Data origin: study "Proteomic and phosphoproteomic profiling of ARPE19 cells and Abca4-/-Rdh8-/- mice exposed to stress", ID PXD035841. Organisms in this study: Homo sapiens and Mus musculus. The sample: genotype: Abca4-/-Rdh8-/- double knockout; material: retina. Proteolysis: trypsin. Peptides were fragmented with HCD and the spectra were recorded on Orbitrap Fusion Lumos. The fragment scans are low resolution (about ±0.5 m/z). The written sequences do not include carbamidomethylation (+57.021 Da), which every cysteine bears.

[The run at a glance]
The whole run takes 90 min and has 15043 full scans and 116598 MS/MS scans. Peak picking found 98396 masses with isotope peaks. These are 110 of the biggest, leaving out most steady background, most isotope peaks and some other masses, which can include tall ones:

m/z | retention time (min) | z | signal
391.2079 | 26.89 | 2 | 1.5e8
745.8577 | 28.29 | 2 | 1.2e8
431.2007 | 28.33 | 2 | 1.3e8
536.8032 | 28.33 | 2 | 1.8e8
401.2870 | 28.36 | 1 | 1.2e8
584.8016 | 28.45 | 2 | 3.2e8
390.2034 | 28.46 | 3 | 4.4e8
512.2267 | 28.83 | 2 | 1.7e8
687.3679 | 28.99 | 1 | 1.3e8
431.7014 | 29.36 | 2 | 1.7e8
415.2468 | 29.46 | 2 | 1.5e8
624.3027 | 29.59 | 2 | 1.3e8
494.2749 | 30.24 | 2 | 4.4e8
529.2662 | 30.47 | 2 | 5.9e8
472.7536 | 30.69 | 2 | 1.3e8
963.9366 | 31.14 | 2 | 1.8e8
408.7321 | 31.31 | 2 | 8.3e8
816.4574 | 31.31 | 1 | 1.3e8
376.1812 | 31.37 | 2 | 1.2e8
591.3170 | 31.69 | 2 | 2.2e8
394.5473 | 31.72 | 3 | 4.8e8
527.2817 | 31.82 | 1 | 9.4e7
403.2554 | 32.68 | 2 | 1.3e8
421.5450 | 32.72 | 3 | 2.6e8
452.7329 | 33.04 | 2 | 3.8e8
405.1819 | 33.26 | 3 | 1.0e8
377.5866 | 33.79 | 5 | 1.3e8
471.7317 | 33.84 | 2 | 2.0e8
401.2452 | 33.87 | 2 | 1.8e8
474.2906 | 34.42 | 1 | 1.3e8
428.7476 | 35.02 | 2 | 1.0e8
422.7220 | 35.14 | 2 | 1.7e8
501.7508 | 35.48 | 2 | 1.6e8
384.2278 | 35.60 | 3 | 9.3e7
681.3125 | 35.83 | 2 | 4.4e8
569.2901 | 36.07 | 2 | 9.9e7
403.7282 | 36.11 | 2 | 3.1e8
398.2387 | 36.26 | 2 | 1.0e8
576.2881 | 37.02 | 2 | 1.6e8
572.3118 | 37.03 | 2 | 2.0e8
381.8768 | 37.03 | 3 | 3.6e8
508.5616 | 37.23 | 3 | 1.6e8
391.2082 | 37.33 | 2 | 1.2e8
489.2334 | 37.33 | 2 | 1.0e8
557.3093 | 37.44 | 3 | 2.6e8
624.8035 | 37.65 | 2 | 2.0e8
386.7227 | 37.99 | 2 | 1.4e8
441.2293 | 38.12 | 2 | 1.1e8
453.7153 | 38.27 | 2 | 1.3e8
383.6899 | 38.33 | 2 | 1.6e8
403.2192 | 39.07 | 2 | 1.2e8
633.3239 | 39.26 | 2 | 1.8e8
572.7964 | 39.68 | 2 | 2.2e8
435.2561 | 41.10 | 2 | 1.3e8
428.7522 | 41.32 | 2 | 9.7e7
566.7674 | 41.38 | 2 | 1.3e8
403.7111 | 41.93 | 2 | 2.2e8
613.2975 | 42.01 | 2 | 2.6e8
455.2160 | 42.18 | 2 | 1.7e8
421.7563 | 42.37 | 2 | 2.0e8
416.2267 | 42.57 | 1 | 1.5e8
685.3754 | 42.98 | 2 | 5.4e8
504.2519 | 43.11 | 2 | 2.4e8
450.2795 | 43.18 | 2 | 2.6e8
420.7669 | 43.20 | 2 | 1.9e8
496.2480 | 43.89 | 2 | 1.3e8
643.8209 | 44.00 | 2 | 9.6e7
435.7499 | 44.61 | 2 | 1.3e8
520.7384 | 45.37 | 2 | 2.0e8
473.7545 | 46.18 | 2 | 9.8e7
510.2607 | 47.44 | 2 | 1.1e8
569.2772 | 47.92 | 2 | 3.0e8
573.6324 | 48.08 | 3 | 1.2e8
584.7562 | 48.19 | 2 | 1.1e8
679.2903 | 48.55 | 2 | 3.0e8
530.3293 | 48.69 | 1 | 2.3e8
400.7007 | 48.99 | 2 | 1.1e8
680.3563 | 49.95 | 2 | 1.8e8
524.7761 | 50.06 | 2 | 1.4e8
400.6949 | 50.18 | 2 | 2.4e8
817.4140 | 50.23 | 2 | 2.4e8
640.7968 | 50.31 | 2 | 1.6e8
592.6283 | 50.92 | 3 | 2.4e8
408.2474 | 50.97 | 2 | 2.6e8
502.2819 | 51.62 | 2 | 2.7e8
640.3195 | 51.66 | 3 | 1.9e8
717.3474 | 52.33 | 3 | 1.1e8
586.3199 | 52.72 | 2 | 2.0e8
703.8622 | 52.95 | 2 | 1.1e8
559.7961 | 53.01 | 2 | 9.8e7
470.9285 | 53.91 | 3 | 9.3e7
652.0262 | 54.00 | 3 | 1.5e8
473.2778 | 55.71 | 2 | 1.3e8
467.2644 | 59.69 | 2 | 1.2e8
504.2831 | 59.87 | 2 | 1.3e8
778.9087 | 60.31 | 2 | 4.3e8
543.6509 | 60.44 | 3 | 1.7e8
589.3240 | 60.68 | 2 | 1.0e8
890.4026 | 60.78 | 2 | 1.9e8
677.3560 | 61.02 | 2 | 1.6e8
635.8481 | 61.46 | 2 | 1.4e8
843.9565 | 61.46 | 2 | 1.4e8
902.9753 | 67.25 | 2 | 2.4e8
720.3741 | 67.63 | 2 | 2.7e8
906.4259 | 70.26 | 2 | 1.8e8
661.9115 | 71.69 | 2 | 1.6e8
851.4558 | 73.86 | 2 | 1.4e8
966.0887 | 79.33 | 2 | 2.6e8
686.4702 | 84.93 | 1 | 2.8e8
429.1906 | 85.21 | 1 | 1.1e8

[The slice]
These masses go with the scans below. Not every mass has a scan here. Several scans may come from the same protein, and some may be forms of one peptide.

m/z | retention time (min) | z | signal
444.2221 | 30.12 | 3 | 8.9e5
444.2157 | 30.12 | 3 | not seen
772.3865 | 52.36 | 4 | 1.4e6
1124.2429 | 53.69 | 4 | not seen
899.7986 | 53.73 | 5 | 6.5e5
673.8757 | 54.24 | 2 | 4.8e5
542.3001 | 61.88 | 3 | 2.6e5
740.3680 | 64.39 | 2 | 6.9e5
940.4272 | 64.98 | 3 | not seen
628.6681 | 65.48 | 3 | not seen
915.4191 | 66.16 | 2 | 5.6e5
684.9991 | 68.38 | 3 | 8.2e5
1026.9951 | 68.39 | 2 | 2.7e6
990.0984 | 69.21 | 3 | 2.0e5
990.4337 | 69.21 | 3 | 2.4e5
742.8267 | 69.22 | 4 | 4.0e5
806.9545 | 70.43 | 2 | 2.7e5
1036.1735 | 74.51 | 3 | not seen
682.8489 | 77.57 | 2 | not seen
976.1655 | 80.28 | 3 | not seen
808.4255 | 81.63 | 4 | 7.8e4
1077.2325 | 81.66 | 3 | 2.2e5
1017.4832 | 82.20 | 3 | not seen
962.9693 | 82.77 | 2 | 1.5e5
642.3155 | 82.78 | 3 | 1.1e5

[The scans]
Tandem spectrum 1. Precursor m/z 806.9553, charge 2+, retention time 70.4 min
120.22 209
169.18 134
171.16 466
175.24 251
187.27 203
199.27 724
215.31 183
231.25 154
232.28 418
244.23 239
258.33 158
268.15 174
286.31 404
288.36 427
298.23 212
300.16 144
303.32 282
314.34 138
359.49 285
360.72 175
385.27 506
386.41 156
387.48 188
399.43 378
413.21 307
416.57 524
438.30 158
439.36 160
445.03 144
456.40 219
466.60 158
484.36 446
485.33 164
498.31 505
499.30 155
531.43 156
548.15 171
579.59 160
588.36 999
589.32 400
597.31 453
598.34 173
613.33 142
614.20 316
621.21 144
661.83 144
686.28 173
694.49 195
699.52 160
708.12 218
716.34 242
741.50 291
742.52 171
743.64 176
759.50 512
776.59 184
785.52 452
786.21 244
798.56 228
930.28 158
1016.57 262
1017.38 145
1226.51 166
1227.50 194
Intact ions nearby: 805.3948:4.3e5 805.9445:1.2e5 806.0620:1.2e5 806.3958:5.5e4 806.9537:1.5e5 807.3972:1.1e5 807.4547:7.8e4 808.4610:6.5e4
Fragment annotation: 175.24 y1, 232.28 y2, 303.32 y3, 531.43 y5, 588.36 y6, 759.50 y7, 1016.57 y10, 708.12 y14++, 199.27 b2, 298.23 b3, 413.21 b4, 484.36 b5, 597.31 b6, 741.50 b8, 171.16 a2, 456.40 a5, 485.33 b5 M+1, 589.32 y6 M+1, 598.34 b6 M+1, 742.52 b8 M+1, 1017.38 y10 M+1
Possible identities: {"VVVDALSGLK[+43.0058]GDLAGR": "90%"}

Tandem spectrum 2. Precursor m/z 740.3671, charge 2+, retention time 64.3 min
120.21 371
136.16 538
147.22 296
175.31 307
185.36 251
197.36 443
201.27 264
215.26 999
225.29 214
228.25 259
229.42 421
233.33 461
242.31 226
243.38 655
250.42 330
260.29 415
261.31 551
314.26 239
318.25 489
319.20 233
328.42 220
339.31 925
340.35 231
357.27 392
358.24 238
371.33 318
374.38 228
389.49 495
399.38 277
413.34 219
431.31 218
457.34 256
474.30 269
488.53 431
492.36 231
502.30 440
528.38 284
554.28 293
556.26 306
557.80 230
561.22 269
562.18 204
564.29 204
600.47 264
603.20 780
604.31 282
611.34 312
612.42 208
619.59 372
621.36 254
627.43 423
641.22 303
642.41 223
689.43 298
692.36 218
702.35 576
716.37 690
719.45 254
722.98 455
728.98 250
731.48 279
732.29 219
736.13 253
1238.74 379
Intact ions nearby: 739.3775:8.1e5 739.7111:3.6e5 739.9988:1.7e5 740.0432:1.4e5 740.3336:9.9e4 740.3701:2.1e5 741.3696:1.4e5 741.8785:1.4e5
Fragment annotation: 147.22 y1, 260.29 y2, 389.49 y3, 488.53 y4, 603.20 y5, 716.37 y6, 619.59 y10++, 243.38 b2, 357.27 b3, 242.31 y2-H2O, 225.29 b2-H2O, 339.31 b3-H2O, 502.30 b4-H2O, 215.26 a2, 492.36 a4, 731.48 precursor-H2O++, 136.16 immonium Y, 604.31 y5 M+1
Possible identities: {"ELNYDELDVELK": "99%"}

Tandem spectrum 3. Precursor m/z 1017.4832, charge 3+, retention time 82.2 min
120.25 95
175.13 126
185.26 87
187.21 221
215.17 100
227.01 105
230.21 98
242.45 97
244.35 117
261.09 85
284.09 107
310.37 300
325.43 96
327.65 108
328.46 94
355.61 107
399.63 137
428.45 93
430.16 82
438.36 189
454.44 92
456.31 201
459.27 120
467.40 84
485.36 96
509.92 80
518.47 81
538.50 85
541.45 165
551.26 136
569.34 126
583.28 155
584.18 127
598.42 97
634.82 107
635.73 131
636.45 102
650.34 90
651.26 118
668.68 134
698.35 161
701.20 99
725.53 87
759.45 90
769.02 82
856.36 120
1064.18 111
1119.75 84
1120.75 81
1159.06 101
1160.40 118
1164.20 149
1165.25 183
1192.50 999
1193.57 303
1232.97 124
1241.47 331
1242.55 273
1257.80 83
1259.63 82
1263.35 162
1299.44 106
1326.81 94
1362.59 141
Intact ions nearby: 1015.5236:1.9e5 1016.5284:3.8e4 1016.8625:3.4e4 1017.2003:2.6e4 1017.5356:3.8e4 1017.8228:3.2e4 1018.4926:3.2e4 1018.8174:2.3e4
Fragment annotation: 175.13 y1, 583.28 y5, 698.35 y6, 856.36 y8, 485.36 y9++, 1192.50 y22++, 1241.47 y23++, 1326.81 y25++, 1362.59 y26++, 215.17 b2, 456.31 b5, 569.34 b6, 725.53 b8, 438.36 b5-H2O, 187.21 a2
Possible identities: {"LTIAGLVGSIDNDFCGTDMTIGTDSALHR": "90%"}

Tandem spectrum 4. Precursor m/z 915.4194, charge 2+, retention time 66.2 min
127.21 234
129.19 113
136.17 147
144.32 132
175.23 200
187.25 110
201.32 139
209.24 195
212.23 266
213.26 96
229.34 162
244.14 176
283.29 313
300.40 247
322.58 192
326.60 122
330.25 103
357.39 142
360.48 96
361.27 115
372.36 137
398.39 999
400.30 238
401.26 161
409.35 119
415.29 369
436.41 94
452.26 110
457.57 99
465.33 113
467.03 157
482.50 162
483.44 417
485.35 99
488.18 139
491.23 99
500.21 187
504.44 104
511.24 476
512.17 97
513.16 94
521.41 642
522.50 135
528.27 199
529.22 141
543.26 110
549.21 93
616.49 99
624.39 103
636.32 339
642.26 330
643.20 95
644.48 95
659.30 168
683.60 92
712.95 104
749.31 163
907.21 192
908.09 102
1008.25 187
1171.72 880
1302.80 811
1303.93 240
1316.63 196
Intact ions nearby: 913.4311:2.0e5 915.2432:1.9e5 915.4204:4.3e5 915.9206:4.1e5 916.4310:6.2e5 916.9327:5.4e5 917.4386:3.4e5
Fragment annotation: 175.23 y1, 361.27 y2, 521.41 y3, 636.32 y4, 749.31 y5, 1171.72 y9, 1302.80 y10, 229.34 b2, 300.40 b3, 415.29 b4, 528.27 b5, 659.30 b6, 212.23 b2-NH3, 283.29 b3-NH3, 398.39 b4-NH3, 511.24 b5-NH3, 642.26 b6-NH3, 144.32 a1, 201.32 a2, 136.17 immonium Y, 512.17 b5-NH3 M+1, 522.50 y3 M+1, 643.20 b6-NH3 M+1, 1303.93 y10 M+1
Possible identities: {"K[+43.0058]GADIMYTGTLDCWR": "85%"}

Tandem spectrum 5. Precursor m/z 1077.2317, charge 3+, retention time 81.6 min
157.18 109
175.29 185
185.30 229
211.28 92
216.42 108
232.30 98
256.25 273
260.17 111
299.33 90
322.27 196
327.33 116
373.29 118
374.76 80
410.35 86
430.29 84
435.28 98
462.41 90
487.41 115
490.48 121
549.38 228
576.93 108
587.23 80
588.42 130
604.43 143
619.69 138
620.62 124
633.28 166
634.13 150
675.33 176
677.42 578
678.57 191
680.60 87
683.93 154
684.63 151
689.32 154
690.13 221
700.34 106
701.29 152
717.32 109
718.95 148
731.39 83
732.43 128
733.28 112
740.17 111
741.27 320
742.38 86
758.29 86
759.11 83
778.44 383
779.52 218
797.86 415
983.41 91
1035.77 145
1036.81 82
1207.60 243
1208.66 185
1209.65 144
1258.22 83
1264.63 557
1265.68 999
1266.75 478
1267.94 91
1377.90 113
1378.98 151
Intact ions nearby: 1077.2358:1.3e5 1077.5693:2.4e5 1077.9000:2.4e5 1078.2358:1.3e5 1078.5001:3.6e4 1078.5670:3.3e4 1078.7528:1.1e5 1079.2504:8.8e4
Fragment annotation: 175.29 y1, 322.27 y2, 435.28 y3, 549.38 y4, 677.42 y6, 778.44 y7, 1207.60 y12, 1264.63 y13, 1377.90 y14, 758.29 y22+++, 185.30 b2, 256.25 b3, 327.33 b4, 717.32 b7, 576.93 b11++, 1265.68 b12, 683.93 b13++, 741.27 b14++, 797.86 b15++, 157.18 a2 or y1-H2O, 604.43 b6 or y12++, 983.41 y19++ or b18++, 678.57 y6 M+1, 779.52 y7 M+1, 1208.66 y12 M+1, 1266.75 b12 M+1
Possible identities: {"LAAAYNLLQHGITNLCVIGGDGSLTGANIFR": "99%"}

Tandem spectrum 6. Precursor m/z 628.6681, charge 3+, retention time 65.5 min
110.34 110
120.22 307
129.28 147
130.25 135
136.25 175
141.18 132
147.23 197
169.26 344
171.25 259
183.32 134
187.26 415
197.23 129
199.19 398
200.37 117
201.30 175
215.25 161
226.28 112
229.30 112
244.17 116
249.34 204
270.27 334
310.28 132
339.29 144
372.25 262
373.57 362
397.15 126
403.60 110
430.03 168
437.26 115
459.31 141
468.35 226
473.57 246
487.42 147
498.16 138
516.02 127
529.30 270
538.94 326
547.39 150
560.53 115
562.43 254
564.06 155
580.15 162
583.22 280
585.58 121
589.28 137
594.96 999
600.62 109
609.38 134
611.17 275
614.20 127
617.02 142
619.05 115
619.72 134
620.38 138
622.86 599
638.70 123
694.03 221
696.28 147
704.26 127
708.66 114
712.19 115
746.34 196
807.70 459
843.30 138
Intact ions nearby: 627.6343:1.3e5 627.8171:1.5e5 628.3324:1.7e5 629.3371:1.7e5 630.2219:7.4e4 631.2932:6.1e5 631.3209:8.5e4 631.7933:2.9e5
Fragment annotation: 147.23 y1, 310.28 y2, 468.35 y4, 583.22 y5, 638.70 y11++, 807.70 y14++, 538.94 y14+++, 843.30 y15++, 199.19 b2, 270.27 b3, 373.57 b7++, 430.03 b8++, 487.42 b9++, 708.66 b13++, 585.58 b11-H2O++, 339.29 a4, 136.25 immonium Y
Possible identities: {"TPAPLQHLDTLLDGTYK as its M+1 isotope": "50%", "TPAPLQ[+0.9840]HLDTLLDGTYK": "35%"}
Either deamidation, or the instrument picked a heavier isotope.

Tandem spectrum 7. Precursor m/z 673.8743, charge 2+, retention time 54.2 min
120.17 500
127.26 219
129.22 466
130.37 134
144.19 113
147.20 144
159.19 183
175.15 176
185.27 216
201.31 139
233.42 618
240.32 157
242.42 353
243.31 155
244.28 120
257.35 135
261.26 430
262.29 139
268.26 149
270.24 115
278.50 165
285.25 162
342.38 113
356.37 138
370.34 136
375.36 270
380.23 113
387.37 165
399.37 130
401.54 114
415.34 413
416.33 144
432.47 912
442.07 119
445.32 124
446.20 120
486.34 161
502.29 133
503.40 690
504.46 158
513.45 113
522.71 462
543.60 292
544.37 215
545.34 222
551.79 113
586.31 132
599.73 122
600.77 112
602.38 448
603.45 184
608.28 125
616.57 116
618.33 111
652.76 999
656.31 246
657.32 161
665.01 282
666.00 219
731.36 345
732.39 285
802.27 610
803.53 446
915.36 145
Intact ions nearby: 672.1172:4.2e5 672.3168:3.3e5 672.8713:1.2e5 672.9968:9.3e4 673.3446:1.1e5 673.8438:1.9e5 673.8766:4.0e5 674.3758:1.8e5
Fragment annotation: 147.20 y1, 375.36 y4, 503.40 y6, 602.38 y7, 731.36 y8, 802.27 y9, 432.47 b3, 545.34 b4, 616.57 b5, 129.22 y1-H2O, 486.34 y6-NH3, 415.34 b3-NH3, 233.42 a2, 261.26 y2 or b2, 665.01 precursor-H2O++, 416.33 b3-NH3 M+1, 504.46 y6 M+1, 603.45 y7 M+1
Possible identities: {"FLK[+43.0058]IAEVGAGGNK": "75%", "[+43.0058]-FLKIAEVGAGGNK": "15%"}
Positional isomers that this scan does not fully resolve.

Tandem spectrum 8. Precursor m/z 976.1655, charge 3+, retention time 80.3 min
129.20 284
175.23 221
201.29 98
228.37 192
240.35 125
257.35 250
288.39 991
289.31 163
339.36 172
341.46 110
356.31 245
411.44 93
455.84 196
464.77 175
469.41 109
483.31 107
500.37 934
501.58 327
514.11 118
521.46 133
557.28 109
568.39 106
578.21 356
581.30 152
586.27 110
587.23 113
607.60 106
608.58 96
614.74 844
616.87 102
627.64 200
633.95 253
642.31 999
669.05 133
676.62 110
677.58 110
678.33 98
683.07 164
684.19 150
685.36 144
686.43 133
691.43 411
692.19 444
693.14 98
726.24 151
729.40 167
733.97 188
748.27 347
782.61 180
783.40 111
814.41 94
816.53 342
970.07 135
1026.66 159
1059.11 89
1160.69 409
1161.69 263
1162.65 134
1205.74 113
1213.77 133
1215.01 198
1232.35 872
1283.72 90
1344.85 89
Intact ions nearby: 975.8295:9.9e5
Fragment annotation: 175.23 y1, 288.39 y2, 500.37 y4, 729.40 y6, 816.53 y7, 1160.69 y10, 1344.85 y12, 557.28 b5, 1026.66 b9, 514.11 b9++, 578.21 b10++, 642.31 b11++, 691.43 b12++, 748.27 b13++, 1213.77 b22++, 782.61 b14-H2O++, 970.07 precursor-H2O+++, 1161.69 y10 M+1
Possible identities: {"KPTETQELVQQVLSLATQDSDNPDLR as its M+1 isotope": "45%", "KPTETQELVQ[+0.9840]QVLSLATQDSDNPDLR": "25%", "KPTETQELVQQ[+0.9840]VLSLATQDSDNPDLR": "10%", "KPTETQELVQQVLSLATQ[+0.9840]DSDNPDLR": "5%"}

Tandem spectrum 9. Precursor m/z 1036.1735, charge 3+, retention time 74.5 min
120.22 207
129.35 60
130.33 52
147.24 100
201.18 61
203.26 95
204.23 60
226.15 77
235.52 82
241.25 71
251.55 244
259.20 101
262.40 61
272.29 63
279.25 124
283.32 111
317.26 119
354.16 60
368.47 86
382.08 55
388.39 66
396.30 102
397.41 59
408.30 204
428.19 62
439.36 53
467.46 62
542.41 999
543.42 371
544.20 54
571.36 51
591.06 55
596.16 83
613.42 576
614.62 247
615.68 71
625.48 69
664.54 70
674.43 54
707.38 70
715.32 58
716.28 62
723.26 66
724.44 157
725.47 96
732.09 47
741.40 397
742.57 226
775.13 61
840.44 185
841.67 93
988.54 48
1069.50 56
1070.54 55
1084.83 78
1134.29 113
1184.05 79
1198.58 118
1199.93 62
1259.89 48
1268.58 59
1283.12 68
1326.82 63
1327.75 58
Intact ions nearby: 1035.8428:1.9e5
Fragment annotation: 147.24 y1, 317.26 y3, 542.41 y5, 613.42 y6, 741.40 y7, 840.44 y8, 1326.82 y12, 279.25 b2, 408.30 b3, 571.36 b4, 724.44 b12++ or y7-NH3, 120.22 immonium F, 543.42 y5 M+1, 614.62 y6 M+1, 742.57 y7 M+1, 1327.75 y12 M+1
Possible identities: {"FMEYPHFPPLSTFGGAEEEVVQAPQGIK as its M+1 isotope": "55%", "FMEYPHFPPLSTFGGAEEEVVQAPQ[+0.9840]GIK": "15%", "FMEYPHFPPLSTFGGAEEEVVQ[+0.9840]APQGIK": "5%"}

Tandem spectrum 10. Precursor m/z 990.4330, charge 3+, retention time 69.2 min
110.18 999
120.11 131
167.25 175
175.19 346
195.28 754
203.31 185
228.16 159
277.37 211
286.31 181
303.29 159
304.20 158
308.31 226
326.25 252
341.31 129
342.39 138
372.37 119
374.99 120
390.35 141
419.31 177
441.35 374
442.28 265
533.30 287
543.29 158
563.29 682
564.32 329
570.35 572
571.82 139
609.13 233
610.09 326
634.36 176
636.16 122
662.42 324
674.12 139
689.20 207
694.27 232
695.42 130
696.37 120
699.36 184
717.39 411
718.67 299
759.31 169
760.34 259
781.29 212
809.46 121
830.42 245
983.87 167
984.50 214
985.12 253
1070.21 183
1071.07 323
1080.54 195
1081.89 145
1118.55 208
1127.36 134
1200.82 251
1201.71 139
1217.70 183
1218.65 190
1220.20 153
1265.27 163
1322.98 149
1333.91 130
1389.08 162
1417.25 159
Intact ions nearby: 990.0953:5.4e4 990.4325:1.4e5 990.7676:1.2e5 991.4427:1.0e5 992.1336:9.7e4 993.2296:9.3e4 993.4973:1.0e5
Fragment annotation: 175.19 y1, 303.29 y2, 533.30 y4, 662.42 y5, 809.46 y6, 1217.70 y10, 1070.21 y18++, 195.28 b2, 326.25 b3, 441.35 b4, 570.35 b5, 717.39 b6, 830.42 b7, 1118.55 b10, 1218.65 b21++, 1333.91 b23++, 308.31 b3-H2O, 699.36 b6-H2O, 167.25 a2, 1080.54 b19++ or y9, 984.50 precursor-H2O+++, 110.18 immonium H, 120.11 immonium F
Possible identities: {"HGMDEFISSNPCNFDHASLFEMVQR as its M+1 isotope": "75%", "HGMDEFISSNPCN[+0.9840]FDHASLFEMVQR": "10%"}

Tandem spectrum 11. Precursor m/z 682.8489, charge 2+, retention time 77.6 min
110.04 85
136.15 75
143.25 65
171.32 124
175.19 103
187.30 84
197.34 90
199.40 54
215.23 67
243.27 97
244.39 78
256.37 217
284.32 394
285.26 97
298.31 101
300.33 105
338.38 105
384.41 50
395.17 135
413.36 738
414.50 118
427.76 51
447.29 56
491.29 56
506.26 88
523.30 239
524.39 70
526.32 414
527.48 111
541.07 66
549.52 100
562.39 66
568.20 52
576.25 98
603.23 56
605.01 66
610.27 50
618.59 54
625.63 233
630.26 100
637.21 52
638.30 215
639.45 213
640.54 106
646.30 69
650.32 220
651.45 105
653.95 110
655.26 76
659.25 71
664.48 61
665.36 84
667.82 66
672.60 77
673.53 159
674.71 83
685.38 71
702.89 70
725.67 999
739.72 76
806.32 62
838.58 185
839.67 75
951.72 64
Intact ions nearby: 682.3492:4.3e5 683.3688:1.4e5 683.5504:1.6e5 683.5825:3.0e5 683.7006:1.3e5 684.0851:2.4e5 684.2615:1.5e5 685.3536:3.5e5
Fragment annotation: 175.19 y1, 338.38 y2, 395.17 y3, 523.30 y4, 638.30 y5, 725.67 y6, 838.58 y7, 951.72 y8, 541.07 y9++, 136.15 immonium Y, 524.39 y4 M+1, 839.67 y7 M+1
Possible identities: {"[+43.0058]-AGLELLSDQGYR": "80%"}

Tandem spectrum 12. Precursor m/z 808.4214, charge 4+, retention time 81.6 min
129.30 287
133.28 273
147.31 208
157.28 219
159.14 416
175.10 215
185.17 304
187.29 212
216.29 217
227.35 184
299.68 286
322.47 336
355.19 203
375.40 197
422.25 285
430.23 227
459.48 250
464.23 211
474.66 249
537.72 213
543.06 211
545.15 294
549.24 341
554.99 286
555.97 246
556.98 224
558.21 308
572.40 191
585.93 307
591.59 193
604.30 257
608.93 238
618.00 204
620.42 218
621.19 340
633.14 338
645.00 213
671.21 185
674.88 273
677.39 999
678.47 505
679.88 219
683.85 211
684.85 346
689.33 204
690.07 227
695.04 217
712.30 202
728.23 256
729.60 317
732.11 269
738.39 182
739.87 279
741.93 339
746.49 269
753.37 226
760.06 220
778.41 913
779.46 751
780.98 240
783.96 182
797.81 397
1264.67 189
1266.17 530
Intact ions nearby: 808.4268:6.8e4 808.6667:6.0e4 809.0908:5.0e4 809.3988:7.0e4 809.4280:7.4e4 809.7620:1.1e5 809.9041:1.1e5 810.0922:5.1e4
Fragment annotation: 175.10 y1, 322.47 y2, 549.24 y4, 620.42 y5, 677.39 y6, 778.41 y7, 1264.67 y13, 185.17 b2, 604.30 b6, 683.85 b13++, 797.81 b15++, 157.28 a2 or y1-H2O, 633.14 y13++ or b12++, 689.33 y14++ or a7, 678.47 y6 M+1
Possible identities: {"LAAAYNLLQHGITN[+0.9840]LCVIGGDGSLTGANIFR": "40%", "LAAAYNLLQ[+0.9840]HGITNLCVIGGDGSLTGANIFR": "20%", "LAAAYN[+0.9840]LLQHGITNLCVIGGDGSLTGANIFR": "10%", "LAAAYNLLQHGITNLCVIGGDGSLTGANIFR as its M+1 isotope": "10%"}

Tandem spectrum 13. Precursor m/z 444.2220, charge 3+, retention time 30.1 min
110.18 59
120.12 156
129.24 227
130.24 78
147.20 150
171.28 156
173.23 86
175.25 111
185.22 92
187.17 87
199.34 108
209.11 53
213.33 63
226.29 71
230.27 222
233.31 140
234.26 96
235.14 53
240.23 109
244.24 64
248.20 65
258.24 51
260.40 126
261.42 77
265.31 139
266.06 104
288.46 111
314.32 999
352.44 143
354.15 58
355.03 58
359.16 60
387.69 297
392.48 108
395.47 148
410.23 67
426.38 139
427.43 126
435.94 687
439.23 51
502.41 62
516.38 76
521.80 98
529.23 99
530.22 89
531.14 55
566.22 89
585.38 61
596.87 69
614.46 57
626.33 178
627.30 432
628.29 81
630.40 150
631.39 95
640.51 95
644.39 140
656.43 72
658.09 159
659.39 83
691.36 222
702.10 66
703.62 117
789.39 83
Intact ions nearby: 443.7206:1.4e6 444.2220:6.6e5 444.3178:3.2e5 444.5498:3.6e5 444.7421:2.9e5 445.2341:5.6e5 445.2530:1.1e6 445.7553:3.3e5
Fragment annotation: no assignments
Possible identities: no reliable match

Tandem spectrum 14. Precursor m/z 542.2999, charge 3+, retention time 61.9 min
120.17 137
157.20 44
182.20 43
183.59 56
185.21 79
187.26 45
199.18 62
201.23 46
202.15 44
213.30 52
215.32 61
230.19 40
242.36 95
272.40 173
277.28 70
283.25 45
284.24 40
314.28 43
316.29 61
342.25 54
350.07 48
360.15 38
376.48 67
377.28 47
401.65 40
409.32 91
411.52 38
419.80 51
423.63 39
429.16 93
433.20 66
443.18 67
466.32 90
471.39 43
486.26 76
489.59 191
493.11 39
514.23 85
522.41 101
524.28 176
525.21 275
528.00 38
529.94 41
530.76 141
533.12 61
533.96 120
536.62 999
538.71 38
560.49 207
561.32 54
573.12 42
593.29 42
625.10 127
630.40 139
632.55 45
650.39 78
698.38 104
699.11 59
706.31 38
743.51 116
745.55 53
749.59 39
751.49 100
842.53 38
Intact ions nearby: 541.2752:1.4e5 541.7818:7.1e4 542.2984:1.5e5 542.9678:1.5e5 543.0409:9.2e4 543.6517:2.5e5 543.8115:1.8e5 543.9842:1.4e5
Fragment annotation: 272.40 y2, 409.32 y3, 522.41 y4, 650.39 y5, 751.49 y6, 489.59 y8++, 525.21 y9++, 560.49 y10++, 625.10 y11++, 698.38 y12++, 466.32 y12+++, 230.19 b2, 157.20 y1-H2O, 630.40 b6-H2O, 743.51 b7-H2O, 536.62 precursor-H2O+++, 120.17 immonium F
Possible identities: {"QTFEAAILTQLHPR": "99%"}

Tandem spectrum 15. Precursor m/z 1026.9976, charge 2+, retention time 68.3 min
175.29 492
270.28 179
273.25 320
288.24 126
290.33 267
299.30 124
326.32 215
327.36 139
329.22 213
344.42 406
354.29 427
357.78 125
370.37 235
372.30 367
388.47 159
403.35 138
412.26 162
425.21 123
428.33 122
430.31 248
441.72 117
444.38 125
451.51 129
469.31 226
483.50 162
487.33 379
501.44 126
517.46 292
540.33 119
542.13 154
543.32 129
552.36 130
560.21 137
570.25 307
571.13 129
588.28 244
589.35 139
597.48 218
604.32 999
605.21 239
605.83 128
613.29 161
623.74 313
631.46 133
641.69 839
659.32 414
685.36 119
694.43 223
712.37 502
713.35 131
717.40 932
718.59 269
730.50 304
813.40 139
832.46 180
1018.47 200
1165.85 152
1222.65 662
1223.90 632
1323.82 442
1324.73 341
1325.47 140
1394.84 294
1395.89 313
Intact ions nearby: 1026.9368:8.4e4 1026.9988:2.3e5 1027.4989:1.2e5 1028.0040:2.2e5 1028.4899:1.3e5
Fragment annotation: 175.29 y1, 290.33 y2, 403.35 y3, 517.46 y4, 604.32 y5, 717.40 y6, 832.46 y7, 1165.85 y10, 1222.65 y11, 1323.82 y12, 1394.84 y13, 273.25 b4, 372.30 b5, 487.33 b6, 588.28 b7, 659.32 b8, 730.50 b9, 354.29 b5-H2O, 469.31 b6-H2O, 570.25 b7-H2O, 712.37 b9-H2O, 813.40 b10-H2O, 631.46 a8, 571.13 b7-H2O M+1, 605.21 y5 M+1, 713.35 b9-H2O M+1, 718.59 y6 M+1, 1324.73 y12 M+1, 1395.89 y13 M+1
Possible identities: {"GTGGVDTAATGSVFDISNLDR": "99%"}

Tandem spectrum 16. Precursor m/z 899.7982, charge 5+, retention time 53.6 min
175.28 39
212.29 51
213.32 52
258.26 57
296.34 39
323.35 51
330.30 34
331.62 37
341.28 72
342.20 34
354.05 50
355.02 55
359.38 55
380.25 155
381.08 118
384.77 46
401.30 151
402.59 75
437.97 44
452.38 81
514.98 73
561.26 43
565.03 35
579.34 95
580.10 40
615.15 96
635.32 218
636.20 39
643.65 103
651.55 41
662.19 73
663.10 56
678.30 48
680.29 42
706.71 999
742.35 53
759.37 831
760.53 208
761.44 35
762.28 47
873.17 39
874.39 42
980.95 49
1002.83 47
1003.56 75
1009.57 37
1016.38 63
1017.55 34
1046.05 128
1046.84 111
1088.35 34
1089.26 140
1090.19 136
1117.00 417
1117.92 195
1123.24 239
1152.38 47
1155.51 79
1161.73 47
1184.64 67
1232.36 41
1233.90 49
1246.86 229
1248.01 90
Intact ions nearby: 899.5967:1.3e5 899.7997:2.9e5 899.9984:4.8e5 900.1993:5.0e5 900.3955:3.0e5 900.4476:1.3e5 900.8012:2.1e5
Fragment annotation: 175.28 y1, 401.30 y3, 561.26 y4, 662.19 y5, 759.37 y6, 380.25 y6++, 874.39 y7, 1016.38 y9, 1155.51 y20++, 635.32 b5, 579.34 b10++, 615.15 b11++, 643.65 b12++, 1161.73 b20++, 1246.86 b22++, 1046.05 b27+++, 1089.26 b28+++, 742.35 y6-NH3, 636.20 b5 M+1, 760.53 y6 M+1, 1017.55 y9 M+1
Possible identities: {"RADYEAPPQEAGVQCSCQHHAVWEEAQETLAADPTCPER as its M+1 isotope": "65%", "RADYEAPPQ[+0.9840]EAGVQCSCQHHAVWEEAQETLAADPTCPER": "5%", "RADYEAPPQEAGVQCSCQ[+0.9840]HHAVWEEAQETLAADPTCPER": "5%", "RADYEAPPQEAGVQ[+0.9840]CSCQHHAVWEEAQETLAADPTCPER": "5%"}

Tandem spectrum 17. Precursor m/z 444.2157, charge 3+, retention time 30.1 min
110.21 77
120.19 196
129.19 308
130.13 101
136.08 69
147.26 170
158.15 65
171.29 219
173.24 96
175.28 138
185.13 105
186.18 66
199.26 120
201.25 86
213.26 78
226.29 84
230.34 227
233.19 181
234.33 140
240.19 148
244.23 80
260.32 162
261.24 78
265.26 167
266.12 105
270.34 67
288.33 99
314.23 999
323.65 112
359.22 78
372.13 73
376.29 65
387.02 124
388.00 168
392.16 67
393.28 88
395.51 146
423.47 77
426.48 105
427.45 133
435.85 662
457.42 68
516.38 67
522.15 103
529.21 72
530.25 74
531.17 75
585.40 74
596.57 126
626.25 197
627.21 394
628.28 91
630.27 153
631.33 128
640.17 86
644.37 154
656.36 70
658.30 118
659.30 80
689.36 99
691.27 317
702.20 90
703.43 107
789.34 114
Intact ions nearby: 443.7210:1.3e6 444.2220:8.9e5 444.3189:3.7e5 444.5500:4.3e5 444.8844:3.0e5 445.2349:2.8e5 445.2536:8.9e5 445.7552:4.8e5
Fragment annotation: 175.28 y1, 372.13 y6++, 522.15 y9++, 288.33 b3, 531.17 b5, 703.43 b7, 388.00 b8++, 435.85 b9++, 158.15 y1-NH3
Possible identities: {"VSTENGDAPRER": "95%"}

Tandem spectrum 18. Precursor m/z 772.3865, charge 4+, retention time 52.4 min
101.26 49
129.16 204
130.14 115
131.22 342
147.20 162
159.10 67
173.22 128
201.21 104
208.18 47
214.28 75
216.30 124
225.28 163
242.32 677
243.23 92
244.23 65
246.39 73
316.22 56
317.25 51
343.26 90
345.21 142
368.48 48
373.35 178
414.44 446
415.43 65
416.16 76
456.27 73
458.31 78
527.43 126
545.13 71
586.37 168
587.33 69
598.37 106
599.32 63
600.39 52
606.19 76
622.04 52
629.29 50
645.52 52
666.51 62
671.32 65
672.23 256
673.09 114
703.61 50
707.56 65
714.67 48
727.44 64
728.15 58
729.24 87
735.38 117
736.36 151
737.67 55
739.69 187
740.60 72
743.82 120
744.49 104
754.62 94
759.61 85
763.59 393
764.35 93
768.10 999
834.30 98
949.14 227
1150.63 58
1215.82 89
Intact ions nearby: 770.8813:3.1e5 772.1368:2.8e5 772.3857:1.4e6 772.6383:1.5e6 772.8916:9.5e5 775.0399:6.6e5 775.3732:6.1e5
Fragment annotation: 147.20 y1, 246.39 y2, 414.44 y4, 527.43 y5, 598.37 y6, 735.38 y7, 368.48 y7++, 736.36 y14++, 606.19 y17+++, 743.82 y21+++, 1150.63 y22++, 834.30 y24+++, 242.32 b2, 343.26 b3, 458.31 b4, 586.37 b5, 729.24 b13++, 129.16 y1-H2O, 727.44 y14-H2O++, 225.28 b2-NH3, 214.28 a2, 672.23 y19+++ or y13++, 949.14 b18-H2O++ or y27+++, 768.10 precursor-H2O++++, 415.43 y4 M+1, 587.33 b5 M+1
Possible identities: {"LQTDQAEASKPTWGTQGDFSTTHALPAVK as its M+1 isotope": "70%", "LQTDQ[+0.9840]AEASKPTWGTQGDFSTTHALPAVK": "15%"}

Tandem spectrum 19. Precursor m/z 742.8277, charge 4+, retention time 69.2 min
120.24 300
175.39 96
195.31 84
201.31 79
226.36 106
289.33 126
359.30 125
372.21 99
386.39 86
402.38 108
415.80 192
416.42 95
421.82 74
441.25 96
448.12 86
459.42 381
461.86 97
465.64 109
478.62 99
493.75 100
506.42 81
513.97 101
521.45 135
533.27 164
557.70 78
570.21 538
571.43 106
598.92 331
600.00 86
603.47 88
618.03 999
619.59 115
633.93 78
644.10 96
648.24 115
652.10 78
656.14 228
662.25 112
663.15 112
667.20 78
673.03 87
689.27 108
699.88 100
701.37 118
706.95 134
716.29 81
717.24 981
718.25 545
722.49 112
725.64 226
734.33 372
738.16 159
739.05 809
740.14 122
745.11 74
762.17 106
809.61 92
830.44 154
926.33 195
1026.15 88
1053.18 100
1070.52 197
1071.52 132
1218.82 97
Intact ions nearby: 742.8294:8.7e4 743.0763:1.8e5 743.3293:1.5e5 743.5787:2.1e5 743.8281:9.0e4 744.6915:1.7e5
Fragment annotation: 402.38 y3, 533.27 y4, 662.25 y5, 461.86 y7++, 667.20 y11++, 618.03 y15+++, 441.25 b4, 570.21 b5, 717.24 b6, 359.30 b6++, 830.44 b7, 415.80 b7++, 459.42 b8++, 745.11 b13++, 1218.82 b21++, 689.27 a6, 926.33 y15++ or b24-H2O+++, 120.24 immonium F, 718.25 b6 M+1
Possible identities: {"HGMDEFISSNPCNFDHASLFEMVQR": "99%"}

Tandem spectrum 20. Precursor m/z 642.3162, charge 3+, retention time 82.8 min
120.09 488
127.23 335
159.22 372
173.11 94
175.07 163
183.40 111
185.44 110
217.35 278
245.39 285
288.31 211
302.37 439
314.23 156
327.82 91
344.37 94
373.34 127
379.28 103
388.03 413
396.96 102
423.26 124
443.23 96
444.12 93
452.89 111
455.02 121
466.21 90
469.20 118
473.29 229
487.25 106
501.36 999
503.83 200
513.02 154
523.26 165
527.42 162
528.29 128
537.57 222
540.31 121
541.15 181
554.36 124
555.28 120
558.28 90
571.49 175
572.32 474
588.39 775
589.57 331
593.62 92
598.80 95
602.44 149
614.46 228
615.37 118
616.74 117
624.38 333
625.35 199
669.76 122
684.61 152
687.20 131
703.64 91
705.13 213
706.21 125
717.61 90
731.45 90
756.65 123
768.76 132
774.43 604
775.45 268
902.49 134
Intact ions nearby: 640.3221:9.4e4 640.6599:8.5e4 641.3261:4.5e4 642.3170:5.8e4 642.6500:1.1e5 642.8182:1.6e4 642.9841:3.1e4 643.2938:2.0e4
Fragment annotation: 175.07 y1, 288.31 y2, 501.36 y4, 588.39 y5, 774.43 y6, 388.03 y6++, 902.49 y8, 537.57 y9++, 684.61 y11++, 302.37 b3, 373.34 b4, 487.25 b5, 558.28 b6, 469.20 b5-H2O, 541.15 b10++ or b6-NH3, 120.09 immonium F, 159.22 immonium W, 589.57 y5 M+1, 775.45 y6 M+1
Possible identities: {"DEGANAFFK[+43.0058]GAWSNVLR": "90%"}

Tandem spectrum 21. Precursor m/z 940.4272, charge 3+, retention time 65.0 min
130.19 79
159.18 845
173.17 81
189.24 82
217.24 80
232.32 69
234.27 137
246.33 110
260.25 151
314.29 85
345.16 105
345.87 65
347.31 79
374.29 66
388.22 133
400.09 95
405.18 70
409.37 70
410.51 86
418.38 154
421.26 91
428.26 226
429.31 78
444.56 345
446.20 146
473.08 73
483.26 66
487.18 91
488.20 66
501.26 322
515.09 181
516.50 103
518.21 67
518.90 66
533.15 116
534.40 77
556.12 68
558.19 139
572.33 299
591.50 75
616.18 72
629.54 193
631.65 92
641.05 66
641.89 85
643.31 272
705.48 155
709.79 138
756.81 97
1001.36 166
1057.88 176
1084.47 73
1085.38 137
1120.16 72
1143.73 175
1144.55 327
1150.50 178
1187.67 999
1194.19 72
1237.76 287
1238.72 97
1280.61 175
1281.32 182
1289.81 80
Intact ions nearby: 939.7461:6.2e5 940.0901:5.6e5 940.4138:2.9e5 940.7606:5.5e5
Fragment annotation: 234.27 y2, 347.31 y3, 444.56 y4, 629.54 y6, 1001.36 y18++, 1187.67 y22++, 1280.61 y23++, 173.17 b2, 260.25 b3, 446.20 b4, 533.15 b5, 705.48 b7, 410.51 b8++, 516.50 b10++, 130.19 y1-NH3, 217.24 y2-NH3, 428.26 b4-H2O, 572.33 b6-H2O, 232.32 a3, 418.38 a4, 159.18 immonium W, 429.31 b4-H2O M+1
Possible identities: {"DGSWSGDNPDSPWHPESPQ[+0.9840]LANPLSK": "65%", "DGSWSGDN[+0.9840]PDSPWHPESPQLANPLSK": "15%"}
Positional isomers that this scan does not fully resolve.

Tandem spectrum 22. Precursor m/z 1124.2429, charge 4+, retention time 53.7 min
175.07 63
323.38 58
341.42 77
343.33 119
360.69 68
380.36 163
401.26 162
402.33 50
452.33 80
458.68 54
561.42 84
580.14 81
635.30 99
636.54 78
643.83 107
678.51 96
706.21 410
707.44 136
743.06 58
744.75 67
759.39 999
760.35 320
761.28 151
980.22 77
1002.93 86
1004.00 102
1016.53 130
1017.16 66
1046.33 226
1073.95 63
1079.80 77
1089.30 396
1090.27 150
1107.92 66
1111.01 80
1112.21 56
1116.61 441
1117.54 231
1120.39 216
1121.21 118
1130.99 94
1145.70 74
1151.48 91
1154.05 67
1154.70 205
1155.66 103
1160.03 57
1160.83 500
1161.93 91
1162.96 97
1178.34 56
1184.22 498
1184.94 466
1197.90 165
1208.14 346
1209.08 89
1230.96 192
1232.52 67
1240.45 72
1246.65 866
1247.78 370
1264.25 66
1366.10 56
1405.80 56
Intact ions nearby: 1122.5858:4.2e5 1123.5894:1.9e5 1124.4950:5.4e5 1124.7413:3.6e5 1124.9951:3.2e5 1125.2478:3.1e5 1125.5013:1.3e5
Fragment annotation: 175.07 y1, 401.26 y3, 561.42 y4, 759.39 y6, 380.36 y6++, 1016.53 y9, 744.75 y13++, 343.33 b3, 635.30 b5, 706.21 b6, 1246.65 b22++, 1184.22 b31+++, 760.35 y6 M+1
Possible identities: {"RADYEAPPQEAGVQCSCQHHAVWEEAQETLAADPTCPER": "90%"}

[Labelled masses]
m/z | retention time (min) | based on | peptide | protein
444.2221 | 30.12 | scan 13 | no label | -
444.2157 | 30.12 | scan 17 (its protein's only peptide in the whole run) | VSTENGDAPRER | ARFGEF2 (rests on one peptide)
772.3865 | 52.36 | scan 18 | LQTDQAEASKPTWGTQGDFSTTHALPAVK as its M+1 isotope (modification uncertain) | Cadps
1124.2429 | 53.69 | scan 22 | RADYEAPPQEAGVQCSCQHHAVWEEAQETLAADPTCPER | Lbhd1
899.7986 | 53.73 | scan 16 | RADYEAPPQEAGVQCSCQHHAVWEEAQETLAADPTCPER as its M+1 isotope (modification uncertain) | Lbhd1
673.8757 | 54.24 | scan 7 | FLK[+43.0058]IAEVGAGGNK (site uncertain) | Pura
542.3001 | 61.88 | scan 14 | QTFEAAILTQLHPR | Exosc4
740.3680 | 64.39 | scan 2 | ELNYDELDVELK | Bbs9
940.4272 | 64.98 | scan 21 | DGSWSGDNPDSPWHPESPQ[+0.9840]LANPLSK (uncertain) | Lbhd1, if the peptide is right
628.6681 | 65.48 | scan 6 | TPAPLQHLDTLLDGTYK as its M+1 isotope (uncertain) | Bbs9
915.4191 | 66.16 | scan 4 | K[+43.0058]GADIMYTGTLDCWR | Slc25a4
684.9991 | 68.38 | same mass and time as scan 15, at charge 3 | GTGGVDTAATGSVFDISNLDR | Ckmt1
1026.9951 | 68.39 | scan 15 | GTGGVDTAATGSVFDISNLDR | Ckmt1
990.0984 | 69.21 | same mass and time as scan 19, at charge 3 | HGMDEFISSNPCNFDHASLFEMVQR | Cadps
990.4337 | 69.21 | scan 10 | HGMDEFISSNPCNFDHASLFEMVQR as its M+1 isotope (modification uncertain) | Cadps
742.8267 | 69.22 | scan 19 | HGMDEFISSNPCNFDHASLFEMVQR | Cadps
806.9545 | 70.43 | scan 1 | VVVDALSGLK[+43.0058]GDLAGR | Ckmt1 (or a close relative)
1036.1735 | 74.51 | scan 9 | FMEYPHFPPLSTFGGAEEEVVQAPQGIK as its M+1 isotope (uncertain) | Lbhd1, if the peptide is right
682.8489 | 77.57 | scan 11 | [+43.0058]-AGLELLSDQGYR (uncertain) | Exosc4, if the peptide is right
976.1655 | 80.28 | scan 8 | KPTETQELVQQVLSLATQDSDNPDLR as its M+1 isotope (modification uncertain) | Ap1b1
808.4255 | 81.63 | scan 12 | LAAAYNLLQHGITN[+0.9840]LCVIGGDGSLTGANIFR (only a guess) | Pfkl, if the peptide is right
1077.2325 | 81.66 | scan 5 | LAAAYNLLQHGITNLCVIGGDGSLTGANIFR | Pfkl
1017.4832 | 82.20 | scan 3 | LTIAGLVGSIDNDFCGTDMTIGTDSALHR | Pfkl
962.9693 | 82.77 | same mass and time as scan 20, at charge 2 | DEGANAFFK[+43.0058]GAWSNVLR | Slc25a4
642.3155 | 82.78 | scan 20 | DEGANAFFK[+43.0058]GAWSNVLR | Slc25a4

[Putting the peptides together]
- Scans 1 and 15: 2 peptides of Creatine kinase U-type, mitochondrial (Ckmt1, P30275). These scans cover residues 191-206 and 355-375 of its 418 residues. 1 of the peptides could also come from a close relative.
- Scans 2 and 6: 2 peptides of Protein PTHB1 (Bbs9, Q811G0). These scans cover residues 375-386 and 687-703 of its 885 residues.
- Scans 3 and 5: 2 peptides of ATP-dependent 6-phosphofructokinase, liver type (Pfkl, P12382). These scans cover residues 99-129 and 156-184 of its 780 residues. Scan 12 may belong here too.
- Scans 4 and 20: 2 peptides of ADP/ATP translocase 1 (Slc25a4, P48962). These scans cover residues 245-259 and 264-280 of its 298 residues.
- Scans 10, 18 and 19: 2 peptides of Calcium-dependent secretion activator 1 (Cadps, Q80TJ1). These scans cover residues 429-457 and 665-689 of its 1355 residues.